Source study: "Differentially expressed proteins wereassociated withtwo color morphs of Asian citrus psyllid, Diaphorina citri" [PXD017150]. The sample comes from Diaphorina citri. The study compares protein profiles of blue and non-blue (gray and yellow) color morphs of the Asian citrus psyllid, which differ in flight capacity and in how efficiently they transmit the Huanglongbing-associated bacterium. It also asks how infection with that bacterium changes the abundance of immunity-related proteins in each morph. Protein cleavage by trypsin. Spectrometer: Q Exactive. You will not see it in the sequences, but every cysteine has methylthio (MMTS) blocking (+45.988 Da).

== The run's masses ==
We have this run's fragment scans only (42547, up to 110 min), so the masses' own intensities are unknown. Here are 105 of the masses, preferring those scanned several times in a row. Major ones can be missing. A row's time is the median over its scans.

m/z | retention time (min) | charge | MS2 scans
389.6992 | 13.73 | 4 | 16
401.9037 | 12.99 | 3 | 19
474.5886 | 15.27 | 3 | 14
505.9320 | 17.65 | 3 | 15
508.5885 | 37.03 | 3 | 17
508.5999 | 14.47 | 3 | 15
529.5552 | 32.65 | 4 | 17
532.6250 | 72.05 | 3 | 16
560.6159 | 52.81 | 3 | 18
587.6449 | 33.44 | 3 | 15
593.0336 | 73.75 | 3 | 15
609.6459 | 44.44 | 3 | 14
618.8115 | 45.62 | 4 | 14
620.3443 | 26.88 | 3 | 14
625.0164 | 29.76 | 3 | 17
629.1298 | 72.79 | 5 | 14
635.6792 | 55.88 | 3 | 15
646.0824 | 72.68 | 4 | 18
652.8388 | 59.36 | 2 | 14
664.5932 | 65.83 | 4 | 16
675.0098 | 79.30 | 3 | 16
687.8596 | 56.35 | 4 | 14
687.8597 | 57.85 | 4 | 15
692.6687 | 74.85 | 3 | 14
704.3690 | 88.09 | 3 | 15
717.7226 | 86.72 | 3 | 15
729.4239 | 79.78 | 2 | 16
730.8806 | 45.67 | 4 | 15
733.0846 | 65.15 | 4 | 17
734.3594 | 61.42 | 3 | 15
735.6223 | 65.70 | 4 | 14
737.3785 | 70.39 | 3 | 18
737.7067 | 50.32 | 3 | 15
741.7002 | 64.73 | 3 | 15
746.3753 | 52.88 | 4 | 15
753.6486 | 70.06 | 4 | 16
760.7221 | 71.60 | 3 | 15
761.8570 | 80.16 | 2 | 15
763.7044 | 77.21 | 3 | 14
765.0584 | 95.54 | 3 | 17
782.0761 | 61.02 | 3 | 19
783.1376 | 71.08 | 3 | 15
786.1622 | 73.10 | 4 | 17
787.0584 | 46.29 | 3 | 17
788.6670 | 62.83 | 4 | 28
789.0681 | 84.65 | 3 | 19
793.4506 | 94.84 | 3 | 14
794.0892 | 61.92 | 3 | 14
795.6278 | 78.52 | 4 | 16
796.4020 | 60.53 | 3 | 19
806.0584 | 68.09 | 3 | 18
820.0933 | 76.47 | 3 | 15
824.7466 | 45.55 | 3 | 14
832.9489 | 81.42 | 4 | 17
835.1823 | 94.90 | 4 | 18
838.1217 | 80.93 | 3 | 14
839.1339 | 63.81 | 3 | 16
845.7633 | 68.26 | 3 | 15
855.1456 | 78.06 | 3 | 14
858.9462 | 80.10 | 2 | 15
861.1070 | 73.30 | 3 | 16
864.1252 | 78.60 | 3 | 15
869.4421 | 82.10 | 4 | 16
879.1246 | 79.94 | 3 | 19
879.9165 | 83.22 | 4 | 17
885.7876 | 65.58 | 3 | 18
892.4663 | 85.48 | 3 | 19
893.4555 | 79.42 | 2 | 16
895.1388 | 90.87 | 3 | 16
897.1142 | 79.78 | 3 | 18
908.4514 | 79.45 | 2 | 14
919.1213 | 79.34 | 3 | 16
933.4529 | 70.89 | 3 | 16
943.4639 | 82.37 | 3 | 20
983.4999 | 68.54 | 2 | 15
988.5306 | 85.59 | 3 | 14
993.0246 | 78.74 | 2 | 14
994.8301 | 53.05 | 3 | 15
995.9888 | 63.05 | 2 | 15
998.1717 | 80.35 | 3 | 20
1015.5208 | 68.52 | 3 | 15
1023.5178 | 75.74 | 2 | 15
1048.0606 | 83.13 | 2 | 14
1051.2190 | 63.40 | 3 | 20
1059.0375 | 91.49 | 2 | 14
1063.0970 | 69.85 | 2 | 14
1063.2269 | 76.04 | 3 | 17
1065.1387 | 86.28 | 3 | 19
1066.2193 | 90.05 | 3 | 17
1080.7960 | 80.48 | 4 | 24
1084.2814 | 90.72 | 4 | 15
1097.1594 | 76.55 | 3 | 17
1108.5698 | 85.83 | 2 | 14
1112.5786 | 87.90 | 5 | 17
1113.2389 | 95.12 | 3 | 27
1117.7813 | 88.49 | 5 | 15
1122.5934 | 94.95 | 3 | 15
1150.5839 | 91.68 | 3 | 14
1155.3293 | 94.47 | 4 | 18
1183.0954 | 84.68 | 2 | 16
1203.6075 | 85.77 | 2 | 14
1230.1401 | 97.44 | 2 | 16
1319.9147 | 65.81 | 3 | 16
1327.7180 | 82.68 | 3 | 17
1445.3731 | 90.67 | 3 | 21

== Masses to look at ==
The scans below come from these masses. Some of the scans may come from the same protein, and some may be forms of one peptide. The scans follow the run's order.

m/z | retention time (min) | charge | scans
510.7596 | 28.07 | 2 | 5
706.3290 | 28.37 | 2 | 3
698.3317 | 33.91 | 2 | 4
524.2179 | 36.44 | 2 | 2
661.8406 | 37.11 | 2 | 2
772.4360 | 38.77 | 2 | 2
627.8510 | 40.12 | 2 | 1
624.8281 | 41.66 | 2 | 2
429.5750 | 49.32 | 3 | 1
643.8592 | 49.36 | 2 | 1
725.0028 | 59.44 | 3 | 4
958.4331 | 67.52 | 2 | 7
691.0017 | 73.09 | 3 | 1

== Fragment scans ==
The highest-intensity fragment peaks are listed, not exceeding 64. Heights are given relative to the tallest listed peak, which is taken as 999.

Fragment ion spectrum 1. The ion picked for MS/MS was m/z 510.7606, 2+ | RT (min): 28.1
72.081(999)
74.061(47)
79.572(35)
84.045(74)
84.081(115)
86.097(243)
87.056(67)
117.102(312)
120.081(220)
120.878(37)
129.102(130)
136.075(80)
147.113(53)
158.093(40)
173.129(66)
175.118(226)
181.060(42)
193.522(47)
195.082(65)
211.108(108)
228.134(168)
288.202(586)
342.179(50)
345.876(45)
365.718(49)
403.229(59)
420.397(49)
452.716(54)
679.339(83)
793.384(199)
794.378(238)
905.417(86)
Assignment: VQNFEDLR
Certainty: 0.98
Not ruled out: -
From: Transferrin (LOC103507786, A0A3Q0IQ04)
Annotated peaks:
ion	m/z
y1	175.118
y2	288.202
y3	403.229
y5	679.339
y6	793.384
b2	228.134
b3	342.179
y1-NH3	158.093
y7-NH3²⁺	452.716
b2-NH3	211.108
immonium V	72.081
immonium E-H2O	84.045
immonium L/I	86.097
immonium N	87.056
immonium F	120.081

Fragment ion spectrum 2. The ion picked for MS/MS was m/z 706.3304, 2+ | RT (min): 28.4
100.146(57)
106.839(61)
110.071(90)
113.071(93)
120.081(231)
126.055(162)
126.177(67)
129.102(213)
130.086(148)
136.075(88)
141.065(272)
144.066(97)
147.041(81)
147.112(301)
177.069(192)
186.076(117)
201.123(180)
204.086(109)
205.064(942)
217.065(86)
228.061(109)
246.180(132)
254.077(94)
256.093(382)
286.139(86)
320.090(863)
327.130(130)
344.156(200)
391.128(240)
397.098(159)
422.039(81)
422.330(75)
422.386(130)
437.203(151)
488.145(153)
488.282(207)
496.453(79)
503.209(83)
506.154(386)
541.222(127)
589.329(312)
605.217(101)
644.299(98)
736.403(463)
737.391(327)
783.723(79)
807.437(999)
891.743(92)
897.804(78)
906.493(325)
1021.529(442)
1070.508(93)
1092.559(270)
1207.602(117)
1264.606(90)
Assignment: M(ox)GDADVAFTNQVK
Certainty: 0.99
Not ruled out: -
From: Transferrin (LOC103507786, A0A3Q0IQ04)
Annotated peaks:
ion	m/z
y1	147.112
y2	246.180
y4	488.282
y5	589.329
y6	736.403
y7	807.437
y8	906.493
y9	1021.529
y10	1092.559
y11	1207.602
y12	1264.606
b2	205.064
b3	320.090
b4	391.128
b5	506.154
b6	605.217
y1-H2O	129.102
y1-NH3	130.086
b2-CH4SO	141.065
b3-CH4SO	256.093
b4-CH4SO	327.130
b5-H2O	488.145
b6-CH4SO	541.222
a2	177.069
internal ADV	286.139
internal TNQ	344.156
immonium F	120.081

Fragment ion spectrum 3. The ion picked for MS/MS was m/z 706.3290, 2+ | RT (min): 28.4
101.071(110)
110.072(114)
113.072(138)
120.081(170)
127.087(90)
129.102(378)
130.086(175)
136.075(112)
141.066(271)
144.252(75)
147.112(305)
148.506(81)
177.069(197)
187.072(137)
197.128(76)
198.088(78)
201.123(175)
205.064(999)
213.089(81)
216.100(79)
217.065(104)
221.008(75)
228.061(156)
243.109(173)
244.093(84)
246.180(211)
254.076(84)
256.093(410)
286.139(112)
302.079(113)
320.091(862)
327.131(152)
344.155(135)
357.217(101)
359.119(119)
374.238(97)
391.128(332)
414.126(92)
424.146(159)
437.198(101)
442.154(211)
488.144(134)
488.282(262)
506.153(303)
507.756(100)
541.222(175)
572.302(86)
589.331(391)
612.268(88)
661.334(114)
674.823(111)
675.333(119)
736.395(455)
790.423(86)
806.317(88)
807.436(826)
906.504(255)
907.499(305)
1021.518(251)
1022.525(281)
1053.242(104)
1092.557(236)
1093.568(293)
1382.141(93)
The same precursor as scan 2 and at about the same time. The peaks in common include scan 2's y2, y4, y5, y6, y7, y8, y9 and y10.
Assignment: M(ox)GDADVAFTNQVK
Certainty: 0.99
Not ruled out: -
From: Transferrin (LOC103507786, A0A3Q0IQ04)
Annotated peaks:
ion	m/z
y1	147.112
y2	246.180
y3	374.238
y4	488.282
y5	589.331
y6	736.395
y7	807.436
y8	906.504
y9	1021.518
y10	1092.557
b2	205.064
b3	320.091
b4	391.128
b5	506.153
y1-H2O	129.102
y1-NH3	130.086
y3-NH3	357.217
y5-NH3	572.302
b2-CH4SO	141.066
b3-CH4SO	256.093
b3-H2O	302.079
b4-CH4SO	327.131
b5-CH4SO	442.154
b5-H2O	488.144
b6-CH4SO	541.222
a2	177.069
internal DA	187.072
internal NQ	243.109
internal GDA	244.093
internal ADV	286.139
internal TNQ	344.155
internal GDAD	359.119
immonium Q	101.071
immonium F	120.081
y9 isotope	1022.525
y10 isotope	1093.568

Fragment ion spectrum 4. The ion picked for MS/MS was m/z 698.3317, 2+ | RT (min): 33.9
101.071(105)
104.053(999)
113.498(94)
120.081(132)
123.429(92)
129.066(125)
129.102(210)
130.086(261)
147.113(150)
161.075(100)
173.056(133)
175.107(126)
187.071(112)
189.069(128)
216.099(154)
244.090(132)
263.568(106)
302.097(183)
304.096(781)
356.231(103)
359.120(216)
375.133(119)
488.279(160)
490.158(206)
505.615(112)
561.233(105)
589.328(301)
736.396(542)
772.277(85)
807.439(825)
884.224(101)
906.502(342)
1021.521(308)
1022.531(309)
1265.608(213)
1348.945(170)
Compared with scan 3, this peptide measures about 15.99 Da lighter. Recurring here: scan 3's y1, y4, y5, y6, y7, y8 and y9. Shifted by that mass: scan 3's b2 to 189.069, b3 to 304.096, b4 to 375.133, b5 to 490.158.
Assignment: MGDADVAFTNQVK
Certainty: 0.99
Not ruled out: -
From: Transferrin (LOC103507786, A0A3Q0IQ04)
Annotated peaks:
ion	m/z
y1	147.113
y4	488.279
y5	589.328
y6	736.396
y7	807.439
y8	906.502
y9	1021.521
b2	189.069
b3	304.096
b4	375.133
b5	490.158
y1-H2O	129.102
y1-NH3	130.086
y3-H2O	356.231
a2	161.075
internal GD	173.056
internal DA	187.071
internal TN	216.099
internal GDA	244.090
internal DAD	302.097
internal GDAD	359.120
immonium Q	101.071
immonium M	104.053
immonium F	120.081
y9 isotope	1022.531

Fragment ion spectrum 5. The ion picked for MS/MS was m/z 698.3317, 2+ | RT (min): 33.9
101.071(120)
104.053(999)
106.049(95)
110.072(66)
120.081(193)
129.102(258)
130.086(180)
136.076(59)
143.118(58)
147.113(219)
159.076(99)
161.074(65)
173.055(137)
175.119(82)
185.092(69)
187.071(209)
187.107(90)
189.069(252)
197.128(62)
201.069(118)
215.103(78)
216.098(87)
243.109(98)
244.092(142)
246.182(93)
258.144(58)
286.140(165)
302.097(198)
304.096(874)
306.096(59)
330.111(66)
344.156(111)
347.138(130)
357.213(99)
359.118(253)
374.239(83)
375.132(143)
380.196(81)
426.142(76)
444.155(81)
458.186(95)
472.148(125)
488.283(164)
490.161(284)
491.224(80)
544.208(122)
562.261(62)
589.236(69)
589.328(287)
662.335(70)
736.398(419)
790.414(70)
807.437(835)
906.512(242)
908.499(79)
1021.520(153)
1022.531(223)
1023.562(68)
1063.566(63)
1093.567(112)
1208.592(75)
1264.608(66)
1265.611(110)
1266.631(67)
Same precursor as scan 4 and at about the same time. Shared peaks include that scan's b5, y1, y4, y5, y6, y7, y8 and y9.
Assignment: MGDADVAFTNQVK
Certainty: 0.99
Not ruled out: -
From: Transferrin (LOC103507786, A0A3Q0IQ04)
Annotated peaks:
ion	m/z
y1	147.113
y2	246.182
y3	374.239
y4	488.283
y5	589.328
y6	736.398
y7	807.437
y8	906.512
y9	1021.520
y12	1264.608
b2	189.069
b3	304.096
b4	375.132
b5	490.161
b6	589.236
y1-H2O	129.102
y1-NH3	130.086
y3-NH3	357.213
y7-NH3	790.414
b5-H2O	472.148
a2	161.074
a4	347.138
internal DA-CO	159.076
internal GD	173.055
internal DA	187.071
internal DV-CO	187.107
internal DV	215.103
internal TN	216.098
internal NQ	243.109
internal GDA	244.092
internal ADV	286.140
internal DAD	302.097
internal TNQ	344.156
internal GDAD	359.118
internal FTNQ	491.224
immonium Q	101.071
immonium M	104.053
immonium F	120.081

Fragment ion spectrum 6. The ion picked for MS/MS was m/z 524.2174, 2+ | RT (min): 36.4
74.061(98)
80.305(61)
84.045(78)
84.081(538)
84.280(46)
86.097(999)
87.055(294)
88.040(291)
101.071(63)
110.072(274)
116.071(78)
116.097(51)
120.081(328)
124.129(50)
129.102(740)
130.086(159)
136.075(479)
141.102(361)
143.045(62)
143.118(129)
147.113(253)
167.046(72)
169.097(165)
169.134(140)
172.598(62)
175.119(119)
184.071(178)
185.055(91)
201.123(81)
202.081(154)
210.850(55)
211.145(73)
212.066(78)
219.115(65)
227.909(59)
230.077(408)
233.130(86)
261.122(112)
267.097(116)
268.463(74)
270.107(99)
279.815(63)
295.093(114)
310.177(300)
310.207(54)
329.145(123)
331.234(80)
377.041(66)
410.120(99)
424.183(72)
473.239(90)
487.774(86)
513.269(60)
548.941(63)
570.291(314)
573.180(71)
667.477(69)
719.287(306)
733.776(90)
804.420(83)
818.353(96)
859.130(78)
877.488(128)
Assignment: NDVCPYYK
Certainty: 0.99
Not ruled out: -
From: Transferrin (LOC103507786, A0A3Q0IQ04)
Annotated peaks:
ion	m/z
y1	147.113
y2	310.177
y3	473.239
y4	570.291
y5	719.287
y6	818.353
b2	230.077
b3	329.145
y1-H2O	129.102
y1-NH3	130.086
b2-H2O	212.066
a1	87.055
a2	202.081
internal CPY	410.120
internal PYY	424.183
internal CPYY	573.180
immonium K-NH3	84.081
immonium D	88.040
immonium Y	136.075

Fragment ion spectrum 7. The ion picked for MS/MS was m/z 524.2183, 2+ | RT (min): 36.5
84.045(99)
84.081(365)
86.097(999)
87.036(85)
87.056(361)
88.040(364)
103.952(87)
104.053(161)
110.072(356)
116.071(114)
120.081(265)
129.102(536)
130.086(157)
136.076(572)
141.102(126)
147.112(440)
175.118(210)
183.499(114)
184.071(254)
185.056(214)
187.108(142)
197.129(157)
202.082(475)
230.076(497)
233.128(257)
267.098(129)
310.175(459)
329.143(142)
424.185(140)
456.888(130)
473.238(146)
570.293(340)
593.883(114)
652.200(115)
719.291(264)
Same precursor as scan 6 and at about the same time. The peaks in common include that scan's b2, b3, y1, y2, y3, y4 and y5.
Assignment: NDVCPYYK
Certainty: 0.99
Not ruled out: -
From: Transferrin (LOC103507786, A0A3Q0IQ04)
Annotated peaks:
ion	m/z
y1	147.112
y2	310.175
y3	473.238
y4	570.293
y5	719.291
b2	230.076
b3	329.143
y1-H2O	129.102
y1-NH3	130.086
a1	87.056
a2	202.082
internal PYY	424.185
immonium K-NH3	84.081
immonium D	88.040
immonium Y	136.076

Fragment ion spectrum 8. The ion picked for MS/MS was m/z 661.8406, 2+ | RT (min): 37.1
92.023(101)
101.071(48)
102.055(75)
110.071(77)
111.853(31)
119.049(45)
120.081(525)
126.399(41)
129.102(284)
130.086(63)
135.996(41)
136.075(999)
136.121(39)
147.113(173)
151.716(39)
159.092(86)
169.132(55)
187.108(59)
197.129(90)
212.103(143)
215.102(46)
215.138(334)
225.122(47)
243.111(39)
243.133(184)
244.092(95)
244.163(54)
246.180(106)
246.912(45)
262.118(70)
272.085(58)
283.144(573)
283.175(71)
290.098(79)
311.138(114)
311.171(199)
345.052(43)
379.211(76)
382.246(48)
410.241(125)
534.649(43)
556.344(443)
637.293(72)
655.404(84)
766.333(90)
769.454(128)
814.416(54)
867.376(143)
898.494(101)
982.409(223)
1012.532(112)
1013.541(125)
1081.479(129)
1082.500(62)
Assignment: YFNENVPNVVK
Certainty: 0.99
Not ruled out: -
From: Golgi-associated plant pathogenesis-related protein 1-like (LOC108253680, A0A3Q0JDF0)
Annotated peaks:
ion	m/z
y1	147.113
y2	246.180
y5	556.344
y6	655.404
y7	769.454
y8	898.494
y9	1012.532
b2	311.138
y1-H2O	129.102
y1-NH3	130.086
a2	283.144
internal VP-CO	169.132
internal VP	197.129
internal PN	212.103
internal NE	244.092
internal FN	262.118
internal NVP	311.171
internal VPNV	410.241
immonium E	102.055
immonium F	120.081
immonium Y	136.075
y9 isotope	1013.541

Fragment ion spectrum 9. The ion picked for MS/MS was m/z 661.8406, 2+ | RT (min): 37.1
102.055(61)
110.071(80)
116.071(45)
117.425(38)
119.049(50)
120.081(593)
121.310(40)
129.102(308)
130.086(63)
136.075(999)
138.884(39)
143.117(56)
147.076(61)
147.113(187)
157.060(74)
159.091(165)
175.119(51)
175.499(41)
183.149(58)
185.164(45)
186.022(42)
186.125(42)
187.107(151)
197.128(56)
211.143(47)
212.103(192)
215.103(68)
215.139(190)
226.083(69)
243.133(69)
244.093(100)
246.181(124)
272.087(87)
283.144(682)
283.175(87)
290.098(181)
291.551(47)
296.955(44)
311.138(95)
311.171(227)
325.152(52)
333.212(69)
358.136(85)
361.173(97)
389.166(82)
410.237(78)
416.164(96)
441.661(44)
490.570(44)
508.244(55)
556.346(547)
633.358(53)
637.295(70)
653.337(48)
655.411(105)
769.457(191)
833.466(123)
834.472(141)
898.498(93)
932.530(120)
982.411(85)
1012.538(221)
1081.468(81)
Same precursor as scan 8 and at about the same time. The peaks in common include that scan's b2, y1, y2, y5, y6, y7, y8 and y9.
Assignment: YFNENVPNVVK
Certainty: 0.99
Not ruled out: -
From: Golgi-associated plant pathogenesis-related protein 1-like (LOC108253680, A0A3Q0JDF0)
Annotated peaks:
ion	m/z
y1	147.113
y2	246.181
y5	556.346
y6	655.411
y7	769.457
y8	898.498
y9	1012.538
b2	311.138
y1-H2O	129.102
y1-NH3	130.086
a2	283.144
internal VP	197.128
internal PN	212.103
internal NE-H2O	226.083
internal NE	244.093
internal NVP	311.171
internal NEN	358.136
internal VPNV	410.237
immonium E	102.055
immonium F	120.081
immonium Y	136.075

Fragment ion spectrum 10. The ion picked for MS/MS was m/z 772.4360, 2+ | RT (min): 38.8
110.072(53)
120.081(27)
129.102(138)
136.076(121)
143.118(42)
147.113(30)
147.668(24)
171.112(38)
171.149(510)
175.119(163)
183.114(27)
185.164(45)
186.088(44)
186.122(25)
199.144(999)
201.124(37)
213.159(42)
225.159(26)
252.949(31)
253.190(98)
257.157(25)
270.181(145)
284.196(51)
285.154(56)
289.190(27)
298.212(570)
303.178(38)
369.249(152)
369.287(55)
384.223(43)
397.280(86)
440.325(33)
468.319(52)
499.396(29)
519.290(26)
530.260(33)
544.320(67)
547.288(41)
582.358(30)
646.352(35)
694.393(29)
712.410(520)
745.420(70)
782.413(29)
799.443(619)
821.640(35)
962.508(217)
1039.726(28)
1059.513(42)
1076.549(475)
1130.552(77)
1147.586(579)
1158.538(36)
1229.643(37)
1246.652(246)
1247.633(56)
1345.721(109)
Assignment: VVVVANYSPAGNVVR
Certainty: 0.99
Not ruled out: -
From: Golgi-associated plant pathogenesis-related protein 1-like (LOC108253680, A0A3Q0JDF0)
Annotated peaks:
ion	m/z
y1	175.119
y5	544.320
y7	712.410
y8	799.443
y9	962.508
y10	1076.549
y11	1147.586
y12	1246.652
y13	1345.721
b2	199.144
b3	298.212
b4	397.280
b5	468.319
b6	582.358
b7	745.420
y2-NH3	257.157
y8-NH3	782.413
y10-NH3	1059.513
y10-NH3²⁺	530.260
y11-NH3	1130.552
a2	171.149
a4	369.287
a5	440.325
internal VA-CO	143.118
internal VA	171.112
internal AN	186.088
internal VVA	270.181
internal VAN	285.154
internal VVVA	369.249
internal VVAN	384.223
immonium Y	136.076

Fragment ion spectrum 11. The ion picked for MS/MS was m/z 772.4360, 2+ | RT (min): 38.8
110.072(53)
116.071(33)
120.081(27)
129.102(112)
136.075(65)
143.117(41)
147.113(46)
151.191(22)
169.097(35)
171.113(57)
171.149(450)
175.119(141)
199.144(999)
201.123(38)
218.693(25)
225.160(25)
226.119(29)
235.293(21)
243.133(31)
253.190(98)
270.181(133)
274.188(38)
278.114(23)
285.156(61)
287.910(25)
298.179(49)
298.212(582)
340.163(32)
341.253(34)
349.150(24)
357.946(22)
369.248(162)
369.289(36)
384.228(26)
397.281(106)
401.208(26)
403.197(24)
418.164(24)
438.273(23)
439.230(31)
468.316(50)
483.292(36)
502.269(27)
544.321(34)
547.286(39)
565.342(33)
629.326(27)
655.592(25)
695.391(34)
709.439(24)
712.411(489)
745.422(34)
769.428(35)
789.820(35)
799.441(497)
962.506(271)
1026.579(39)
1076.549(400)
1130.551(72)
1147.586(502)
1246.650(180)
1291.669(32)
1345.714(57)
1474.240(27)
Same precursor as scan 10 and at about the same time. Shared peaks include scan 10's y5, y7, y8, y9, y10, y11, y12 and y13.
Assignment: VVVVANYSPAGNVVR
Certainty: 0.99
Not ruled out: -
From: Golgi-associated plant pathogenesis-related protein 1-like (LOC108253680, A0A3Q0JDF0)
Annotated peaks:
ion	m/z
y1	175.119
y2	274.188
y5	544.321
y7	712.411
y8	799.441
y9	962.506
y10	1076.549
y11	1147.586
y12	1246.650
y13	1345.714
b2	199.144
b3	298.212
b4	397.281
b5	468.316
b7	745.422
y11-NH3	1130.551
a2	171.149
internal VA-CO	143.117
internal PA	169.097
internal VA	171.113
internal PAG	226.119
internal VVA	270.181
internal NY	278.114
internal VAN	285.156
internal PAGN	340.163
internal ANY	349.150
internal VVVA	369.248
internal PAGNV	439.230
immonium Y	136.075

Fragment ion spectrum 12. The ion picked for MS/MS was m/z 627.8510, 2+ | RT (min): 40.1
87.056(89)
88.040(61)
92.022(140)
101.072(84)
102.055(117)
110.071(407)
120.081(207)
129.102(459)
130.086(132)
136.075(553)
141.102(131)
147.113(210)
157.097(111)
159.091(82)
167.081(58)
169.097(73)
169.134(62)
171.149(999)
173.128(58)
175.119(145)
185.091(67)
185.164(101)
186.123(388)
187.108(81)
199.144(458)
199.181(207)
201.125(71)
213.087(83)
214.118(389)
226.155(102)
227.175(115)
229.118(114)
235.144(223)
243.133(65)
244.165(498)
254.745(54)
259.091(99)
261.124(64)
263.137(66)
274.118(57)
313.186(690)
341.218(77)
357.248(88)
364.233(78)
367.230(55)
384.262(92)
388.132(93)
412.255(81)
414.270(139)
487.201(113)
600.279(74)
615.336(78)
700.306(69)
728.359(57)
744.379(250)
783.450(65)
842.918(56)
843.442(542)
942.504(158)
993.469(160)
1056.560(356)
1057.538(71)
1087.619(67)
Assignment: VVNVVEEELPK
Certainty: 0.99
Not ruled out: -
From: Enoyl-[acyl-carrier-protein] reductase, mitochondrial (LOC103509478, A0A3Q0ITL9)
Annotated peaks:
ion	m/z
y1	147.113
y2	244.165
y3	357.248
y5	615.336
y6	744.379
y7	843.442
y8	942.504
y9	1056.560
b2	199.144
b3	313.186
b4	412.255
y1-H2O	129.102
y1-NH3	130.086
y2-H2O	226.155
a2	171.149
a4	384.262
internal VN-CO	186.123
internal VE-CO	201.125
internal VN	214.118
internal VE	229.118
internal EL	243.133
internal EE	259.091
internal EEE	388.132
internal VEEE	487.201
immonium N	87.056
immonium E	102.055

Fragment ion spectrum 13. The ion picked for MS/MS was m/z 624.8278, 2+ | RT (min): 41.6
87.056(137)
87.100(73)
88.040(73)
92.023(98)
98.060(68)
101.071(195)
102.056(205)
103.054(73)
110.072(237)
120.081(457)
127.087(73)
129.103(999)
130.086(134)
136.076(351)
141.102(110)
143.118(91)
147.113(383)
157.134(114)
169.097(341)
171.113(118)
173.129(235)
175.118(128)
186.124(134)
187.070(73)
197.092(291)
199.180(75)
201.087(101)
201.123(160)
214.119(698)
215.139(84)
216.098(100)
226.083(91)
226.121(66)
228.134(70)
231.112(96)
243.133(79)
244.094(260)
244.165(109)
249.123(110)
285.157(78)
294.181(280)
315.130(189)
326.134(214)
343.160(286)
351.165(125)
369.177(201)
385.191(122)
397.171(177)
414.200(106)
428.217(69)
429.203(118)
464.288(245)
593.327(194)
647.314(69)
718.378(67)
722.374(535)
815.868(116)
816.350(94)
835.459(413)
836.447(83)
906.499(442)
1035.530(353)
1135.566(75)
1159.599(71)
Assignment: VNEAIEEGIFK
Certainty: 0.99
Not ruled out: -
From: Transferrin (LOC103507786, A0A3Q0IQ04)
Annotated peaks:
ion	m/z
y1	147.113
y2	294.181
y4	464.288
y5	593.327
y6	722.374
y7	835.459
y8	906.499
y9	1035.530
b2	214.119
b3	343.160
b4	414.200
y1-H2O	129.103
y1-NH3	130.086
b2-NH3	197.092
b3-NH3	326.134
b4-NH3	397.171
a2	186.124
internal GI-CO	143.118
internal GI	171.113
internal EG	187.070
internal EA	201.087
internal IE-CO	215.139
internal NE-CO	216.098
internal NE-H2O	226.083
internal IE	243.133
internal NE	244.094
internal NEA	315.130
internal NEAI	428.217
immonium N	87.056
immonium E	102.056
immonium F	120.081

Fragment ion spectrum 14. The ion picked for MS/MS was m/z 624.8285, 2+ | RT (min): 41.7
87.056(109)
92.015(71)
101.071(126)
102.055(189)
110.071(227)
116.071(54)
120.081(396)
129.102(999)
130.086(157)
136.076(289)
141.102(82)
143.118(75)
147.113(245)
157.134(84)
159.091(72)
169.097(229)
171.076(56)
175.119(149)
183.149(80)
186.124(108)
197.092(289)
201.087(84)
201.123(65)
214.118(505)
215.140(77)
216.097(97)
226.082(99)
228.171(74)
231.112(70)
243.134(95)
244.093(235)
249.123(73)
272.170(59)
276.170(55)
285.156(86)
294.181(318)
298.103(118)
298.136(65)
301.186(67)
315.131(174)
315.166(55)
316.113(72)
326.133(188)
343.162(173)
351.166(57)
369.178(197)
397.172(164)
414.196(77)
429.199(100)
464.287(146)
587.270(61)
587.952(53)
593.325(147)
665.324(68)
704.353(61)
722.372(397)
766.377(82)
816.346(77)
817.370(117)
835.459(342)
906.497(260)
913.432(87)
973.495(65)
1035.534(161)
The same precursor as scan 13 and at about the same time. Recurring here: that scan's y1, y2, y4, y5, y6, y7, y8 and y9.
Assignment: VNEAIEEGIFK
Certainty: 0.99
Not ruled out: -
From: Transferrin (LOC103507786, A0A3Q0IQ04)
Annotated peaks:
ion	m/z
y1	147.113
y2	294.181
y4	464.287
y5	593.325
y6	722.372
y7	835.459
y8	906.497
y9	1035.534
b2	214.118
b3	343.162
b4	414.196
y1-H2O	129.102
y1-NH3	130.086
y2-H2O	276.170
y6-H2O	704.353
b2-NH3	197.092
b3-NH3	326.133
b4-NH3	397.172
a2	186.124
a3	315.166
internal EA	201.087
internal IE-CO	215.140
internal NE-CO	216.097
internal NE-H2O	226.082
internal IE	243.134
internal NE	244.093
internal EEG-H2O	298.103
internal NEA	315.131
internal EEG	316.113
internal IEEG	429.199
immonium N	87.056
immonium E	102.055
immonium F	120.081

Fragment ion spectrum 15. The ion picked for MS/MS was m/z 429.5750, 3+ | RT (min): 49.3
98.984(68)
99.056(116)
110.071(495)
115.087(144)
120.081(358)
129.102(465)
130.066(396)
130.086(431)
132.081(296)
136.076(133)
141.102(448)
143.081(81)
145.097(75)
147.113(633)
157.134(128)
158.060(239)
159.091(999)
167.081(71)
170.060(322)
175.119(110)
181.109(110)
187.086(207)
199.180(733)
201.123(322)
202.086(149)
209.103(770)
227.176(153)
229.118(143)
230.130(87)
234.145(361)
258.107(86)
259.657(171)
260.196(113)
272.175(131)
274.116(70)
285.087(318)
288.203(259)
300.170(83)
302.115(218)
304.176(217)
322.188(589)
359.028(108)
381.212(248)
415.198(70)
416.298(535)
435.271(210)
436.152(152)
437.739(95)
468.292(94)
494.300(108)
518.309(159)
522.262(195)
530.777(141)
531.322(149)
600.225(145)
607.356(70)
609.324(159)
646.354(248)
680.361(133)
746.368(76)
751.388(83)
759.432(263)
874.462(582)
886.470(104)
Assignment: HAIITAADLFSK
Certainty: 0.99
Not ruled out: -
From: Transferrin (LOC103507786, A0A3Q0IQ04)
Annotated peaks:
ion	m/z
y1	147.113
y2	234.145
y3	381.212
y4	494.300
y5	609.324
y6	680.361
b2	209.103
b3	322.188
b4	435.271
b6	607.356
y1-H2O	129.102
y1-NH3	130.086
b5-H2O	518.309
b5-H2O²⁺	259.657
a2	181.109
internal AAD	258.107
immonium H	110.071
immonium F	120.081

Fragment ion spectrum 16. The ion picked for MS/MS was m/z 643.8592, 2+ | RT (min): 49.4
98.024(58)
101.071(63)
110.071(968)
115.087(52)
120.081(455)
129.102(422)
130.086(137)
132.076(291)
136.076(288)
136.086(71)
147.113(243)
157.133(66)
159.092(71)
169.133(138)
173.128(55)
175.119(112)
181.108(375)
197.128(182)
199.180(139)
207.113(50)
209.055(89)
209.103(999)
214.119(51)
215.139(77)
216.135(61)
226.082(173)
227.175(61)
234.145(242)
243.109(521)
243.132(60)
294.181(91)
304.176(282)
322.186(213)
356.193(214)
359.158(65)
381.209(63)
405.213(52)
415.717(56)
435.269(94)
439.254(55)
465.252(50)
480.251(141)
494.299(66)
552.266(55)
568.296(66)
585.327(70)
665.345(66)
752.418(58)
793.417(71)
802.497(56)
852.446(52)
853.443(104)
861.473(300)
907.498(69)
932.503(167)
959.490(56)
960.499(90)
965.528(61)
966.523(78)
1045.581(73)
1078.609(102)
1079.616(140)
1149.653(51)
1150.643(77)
Same neutral mass as scan 15, at another charge and at about the same time. Shared peaks include that scan's b2, b3, b4, y1, y2, y3 and y4.
Assignment: HAIITAADLFSK
Certainty: 0.99
Not ruled out: -
From: Transferrin (LOC103507786, A0A3Q0IQ04)
Annotated peaks:
ion	m/z
y1	147.113
y2	234.145
y3	381.209
y4	494.299
y8	852.446
y9	965.528
y10	1078.609
y11	1149.653
b2	209.103
b3	322.186
b4	435.269
b6²⁺	304.176
b8	793.417
y1-H2O	129.102
y1-NH3	130.086
y2-H2O	216.135
a2	181.108
internal IT-H2O	197.128
internal II-CO	199.180
internal IT	215.139
internal II	227.175
internal TAAD	359.158
immonium H	110.071
immonium F	120.081

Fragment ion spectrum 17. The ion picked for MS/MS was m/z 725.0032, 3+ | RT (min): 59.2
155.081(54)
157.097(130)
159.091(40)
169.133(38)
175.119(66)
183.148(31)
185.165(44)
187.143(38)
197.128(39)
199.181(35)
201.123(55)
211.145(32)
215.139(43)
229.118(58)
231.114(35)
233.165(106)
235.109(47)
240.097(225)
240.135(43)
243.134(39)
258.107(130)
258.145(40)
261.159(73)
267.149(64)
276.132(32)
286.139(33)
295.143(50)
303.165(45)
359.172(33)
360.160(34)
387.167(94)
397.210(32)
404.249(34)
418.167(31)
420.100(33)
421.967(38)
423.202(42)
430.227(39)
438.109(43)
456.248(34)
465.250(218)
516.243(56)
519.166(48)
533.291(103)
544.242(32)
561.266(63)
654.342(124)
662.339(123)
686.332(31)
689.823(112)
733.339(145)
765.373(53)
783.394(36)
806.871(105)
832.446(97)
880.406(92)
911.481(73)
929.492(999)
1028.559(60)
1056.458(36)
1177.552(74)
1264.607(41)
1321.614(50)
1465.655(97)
Assignment: GVEQFFSGGSCVPGLEEKEK
Certainty: 0.99
Not ruled out: -
From: Transferrin (LOC103507786, A0A3Q0IQ04)
Annotated peaks:
ion	m/z
y3	404.249
y4	533.291
y4²⁺	267.149
y5	662.339
y7	832.446
y8	929.492
y8²⁺	465.250
y9	1028.559
y10	1177.552
y11	1264.607
y12	1321.614
y13²⁺	689.823
y14	1465.655
y14²⁺	733.339
y15²⁺	806.871
y16²⁺	880.406
b2	157.097
b3	286.139
b5	561.266
y8-H2O	911.481
y8-H2O²⁺	456.248
b5-NH3	544.242
a3	258.145
internal PG	155.081
internal VP-CO	169.133
internal VP	197.128
internal VE-CO	201.123
internal LE-CO	215.139
internal VE	229.118
internal FS	235.109
internal EQ-H2O	240.097
internal LE	243.134
internal EQ	258.107
internal QF	276.132
internal FF	295.143
internal PGLE	397.210
internal QFF	423.202
internal PGLEEK	654.342

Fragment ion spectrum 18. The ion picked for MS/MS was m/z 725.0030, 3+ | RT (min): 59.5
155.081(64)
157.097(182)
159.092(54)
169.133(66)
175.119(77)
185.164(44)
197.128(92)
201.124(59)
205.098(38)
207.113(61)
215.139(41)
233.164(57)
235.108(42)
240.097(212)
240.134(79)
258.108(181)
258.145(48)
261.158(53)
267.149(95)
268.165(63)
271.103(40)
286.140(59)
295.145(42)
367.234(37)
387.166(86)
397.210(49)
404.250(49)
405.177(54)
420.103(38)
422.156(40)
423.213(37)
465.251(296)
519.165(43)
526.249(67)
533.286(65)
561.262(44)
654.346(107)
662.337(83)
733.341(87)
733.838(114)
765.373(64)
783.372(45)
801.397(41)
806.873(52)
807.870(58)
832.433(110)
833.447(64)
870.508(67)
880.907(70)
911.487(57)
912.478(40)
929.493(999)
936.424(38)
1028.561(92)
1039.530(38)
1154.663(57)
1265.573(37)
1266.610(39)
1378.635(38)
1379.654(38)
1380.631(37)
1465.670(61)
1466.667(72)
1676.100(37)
The same precursor as scan 17 and at about the same time. The peaks in common include scan 17's y5, y7, y8, y8²⁺, y9, y14, y14²⁺ and y15²⁺.
Assignment: GVEQFFSGGSCVPGLEEKEK
Certainty: 0.99
Not ruled out: -
From: Transferrin (LOC103507786, A0A3Q0IQ04)
Annotated peaks:
ion	m/z
y3	404.250
y4	533.286
y4²⁺	267.149
y5	662.337
y7	832.433
y8	929.493
y8²⁺	465.251
y9	1028.561
y13	1378.635
y14	1465.670
y14²⁺	733.341
y15²⁺	806.873
b2	157.097
b3	286.140
b5	561.262
y8-H2O	911.487
y8-NH3	912.478
a3	258.145
internal PG	155.081
internal VP-CO	169.133
internal VP	197.128
internal FS-CO	207.113
internal FS	235.108
internal EQ-H2O	240.097
internal EQ	258.108
internal PGL	268.165
internal FF	295.145
internal VPGL	367.234
internal EQF-H2O	387.166
internal PGLE	397.210
internal EQF	405.177
internal PGLEE	526.249
internal PGLEEK	654.346
y14²⁺ isotope	733.838
y14 isotope	1466.667

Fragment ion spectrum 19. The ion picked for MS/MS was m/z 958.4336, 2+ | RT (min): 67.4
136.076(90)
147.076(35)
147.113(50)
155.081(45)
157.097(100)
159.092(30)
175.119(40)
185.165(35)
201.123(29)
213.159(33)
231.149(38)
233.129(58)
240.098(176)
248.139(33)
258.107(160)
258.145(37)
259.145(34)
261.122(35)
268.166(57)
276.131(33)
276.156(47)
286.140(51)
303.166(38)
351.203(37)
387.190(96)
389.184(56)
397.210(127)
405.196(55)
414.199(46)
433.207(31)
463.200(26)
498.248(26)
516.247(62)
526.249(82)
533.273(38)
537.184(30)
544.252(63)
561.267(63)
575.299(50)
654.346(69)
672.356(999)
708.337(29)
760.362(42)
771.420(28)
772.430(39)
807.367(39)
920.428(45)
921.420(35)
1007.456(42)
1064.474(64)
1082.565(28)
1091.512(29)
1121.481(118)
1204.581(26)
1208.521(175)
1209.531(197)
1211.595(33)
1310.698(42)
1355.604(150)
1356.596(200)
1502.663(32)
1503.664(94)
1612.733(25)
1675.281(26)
Relative to scan 18, the neutral mass is about 257.13 Da lighter. The peaks in common include scan 18's b2, b3 and b5. Moved by the same mass: scan 18's y3 to 147.113 (y1 here), y4 to 276.156 (y2 here), y5 to 405.196 (y3 here), y7 to 575.299 (y5 here), y8 to 672.356 (y6 here).
Assignment: GVEQFFSGGSCVPGLEEK
Certainty: 0.99
Not ruled out: -
From: Transferrin (LOC103507786, A0A3Q0IQ04)
Annotated peaks:
ion	m/z
y1	147.113
y2	276.156
y3	405.196
y5	575.299
y6	672.356
y7	771.420
y8	920.428
y9	1007.456
y10	1064.474
y11	1121.481
y12	1208.521
y13	1355.604
y14	1502.663
b2	157.097
b3	286.140
b4	414.199
b5	561.267
b6	708.337
y3-H2O	387.190
y6-H2O	654.346
y15-H2O	1612.733
y17-NH3²⁺	921.420
a3	258.145
a5	533.273
internal PG	155.081
internal EQ-H2O	240.098
internal EQ	258.107
internal PGL	268.166
internal PGLE	397.210
internal PGLEE	526.249
y12 isotope	1209.531
y13 isotope	1356.596

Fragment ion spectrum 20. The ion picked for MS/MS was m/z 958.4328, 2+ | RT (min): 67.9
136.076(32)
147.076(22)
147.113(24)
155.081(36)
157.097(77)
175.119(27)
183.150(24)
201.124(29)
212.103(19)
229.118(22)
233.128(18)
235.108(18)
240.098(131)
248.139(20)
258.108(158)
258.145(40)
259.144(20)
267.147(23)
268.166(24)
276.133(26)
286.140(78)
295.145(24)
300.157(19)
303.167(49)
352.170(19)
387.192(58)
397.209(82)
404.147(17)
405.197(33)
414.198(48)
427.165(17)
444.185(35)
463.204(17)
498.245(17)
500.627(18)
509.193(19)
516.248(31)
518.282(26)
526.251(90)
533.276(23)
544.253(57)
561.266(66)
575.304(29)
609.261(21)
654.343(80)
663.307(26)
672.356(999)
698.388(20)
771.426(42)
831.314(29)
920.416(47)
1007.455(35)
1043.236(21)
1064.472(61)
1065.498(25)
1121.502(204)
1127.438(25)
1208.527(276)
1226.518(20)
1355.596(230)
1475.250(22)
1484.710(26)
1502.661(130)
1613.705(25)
Same precursor as scan 19. Recurring here: that scan's y7, y8, y9, y10, y11, y12, y13 and y14.
Assignment: GVEQFFSGGSCVPGLEEK
Certainty: 0.99
Not ruled out: -
From: Transferrin (LOC103507786, A0A3Q0IQ04)
Annotated peaks:
ion	m/z
y1	147.113
y3	405.197
y4	518.282
y5	575.304
y6	672.356
y7	771.426
y8	920.416
y9	1007.455
y10	1064.472
y11	1121.502
y12	1208.527
y13	1355.596
y14	1502.661
b2	157.097
b3	286.140
b4	414.198
b5	561.266
y3-H2O	387.192
y6-H2O	654.343
y15-NH3	1613.705
b11-H2O	1127.438
a3	258.145
internal PG	155.081
internal VE-CO	201.124
internal VE	229.118
internal FS	235.108
internal EQ-H2O	240.098
internal QF-CO	248.139
internal EQ	258.108
internal FF-CO	267.147
internal PGL	268.166
internal QF	276.133
internal FF	295.145
internal GLE	300.157
internal PGLE	397.209
internal PGLEE	526.251

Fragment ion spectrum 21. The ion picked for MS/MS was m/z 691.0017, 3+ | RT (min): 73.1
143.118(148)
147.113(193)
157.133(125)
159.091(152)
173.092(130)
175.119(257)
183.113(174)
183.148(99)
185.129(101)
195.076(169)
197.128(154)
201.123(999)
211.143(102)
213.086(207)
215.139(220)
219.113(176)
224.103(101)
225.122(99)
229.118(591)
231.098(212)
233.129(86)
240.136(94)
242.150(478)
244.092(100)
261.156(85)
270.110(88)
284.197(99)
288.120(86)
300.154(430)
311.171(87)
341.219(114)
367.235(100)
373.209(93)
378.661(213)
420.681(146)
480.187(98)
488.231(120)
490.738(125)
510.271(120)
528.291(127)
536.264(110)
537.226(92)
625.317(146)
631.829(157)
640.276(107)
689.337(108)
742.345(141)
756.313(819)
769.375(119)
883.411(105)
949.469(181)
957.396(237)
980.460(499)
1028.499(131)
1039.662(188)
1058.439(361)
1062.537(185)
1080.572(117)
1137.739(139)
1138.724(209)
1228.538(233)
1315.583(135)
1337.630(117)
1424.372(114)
Assignment: DIALTEISGITSNPCTAYR
Certainty: 0.99
Not ruled out: -
From: Enoyl-[acyl-carrier-protein] reductase, mitochondrial (LOC103509478, A0A3Q0ITL9)
Annotated peaks:
ion	m/z
y1	175.119
y4	510.271
y6	756.313
y6²⁺	378.661
y8	957.396
y9	1058.439
y11	1228.538
y12	1315.583
b2	229.118
b3	300.154
b6-H2O	625.317
a2	201.123

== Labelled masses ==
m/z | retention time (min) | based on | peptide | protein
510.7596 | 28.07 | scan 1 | VQNFEDLR | Transferrin (A0A3Q0IQ04)
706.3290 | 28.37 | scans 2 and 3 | M(ox)GDADVAFTNQVK | Transferrin (A0A3Q0IQ04)
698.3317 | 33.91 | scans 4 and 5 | MGDADVAFTNQVK | Transferrin (A0A3Q0IQ04)
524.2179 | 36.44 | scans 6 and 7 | NDVCPYYK | Transferrin (A0A3Q0IQ04)
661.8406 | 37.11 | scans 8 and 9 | YFNENVPNVVK | Golgi-associated plant pathogenesis-related protein 1-like (A0A3Q0JDF0)
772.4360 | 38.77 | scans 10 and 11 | VVVVANYSPAGNVVR | Golgi-associated plant pathogenesis-related protein 1-like (A0A3Q0JDF0)
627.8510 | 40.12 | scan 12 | VVNVVEEELPK | Enoyl-[acyl-carrier-protein] reductase, mitochondrial (A0A3Q0ITL9)
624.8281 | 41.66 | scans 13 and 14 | VNEAIEEGIFK | Transferrin (A0A3Q0IQ04)
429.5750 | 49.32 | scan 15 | HAIITAADLFSK | Transferrin (A0A3Q0IQ04)
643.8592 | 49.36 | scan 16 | HAIITAADLFSK | Transferrin (A0A3Q0IQ04)
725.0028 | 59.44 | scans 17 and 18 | GVEQFFSGGSCVPGLEEKEK | Transferrin (A0A3Q0IQ04)
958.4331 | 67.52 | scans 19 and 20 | GVEQFFSGGSCVPGLEEK | Transferrin (A0A3Q0IQ04)
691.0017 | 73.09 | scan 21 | DIALTEISGITSNPCTAYR | Enoyl-[acyl-carrier-protein] reductase, mitochondrial (A0A3Q0ITL9)

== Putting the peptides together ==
- Scans 1, 2, 3, 4, 5, 6, 7, 13, 14, 15, 16, 17, 18, 19 and 20: 7 peptides of Transferrin (LOC103507786, A0A3Q0IQ04). These scans cover residues 467-474, 504-531, 558-581 and 629-640 of its 696 residues.
- Scans 8, 9, 10 and 11: 2 peptides of Golgi-associated plant pathogenesis-related protein 1-like (LOC108253680, A0A3Q0JDF0). These scans cover residues 173-198 of its 199 residues.
- Scans 12 and 21: 2 peptides of Enoyl-[acyl-carrier-protein] reductase, mitochondrial (LOC103509478, A0A3Q0ITL9). These scans cover residues 39-49 and 137-155 of its 357 residues.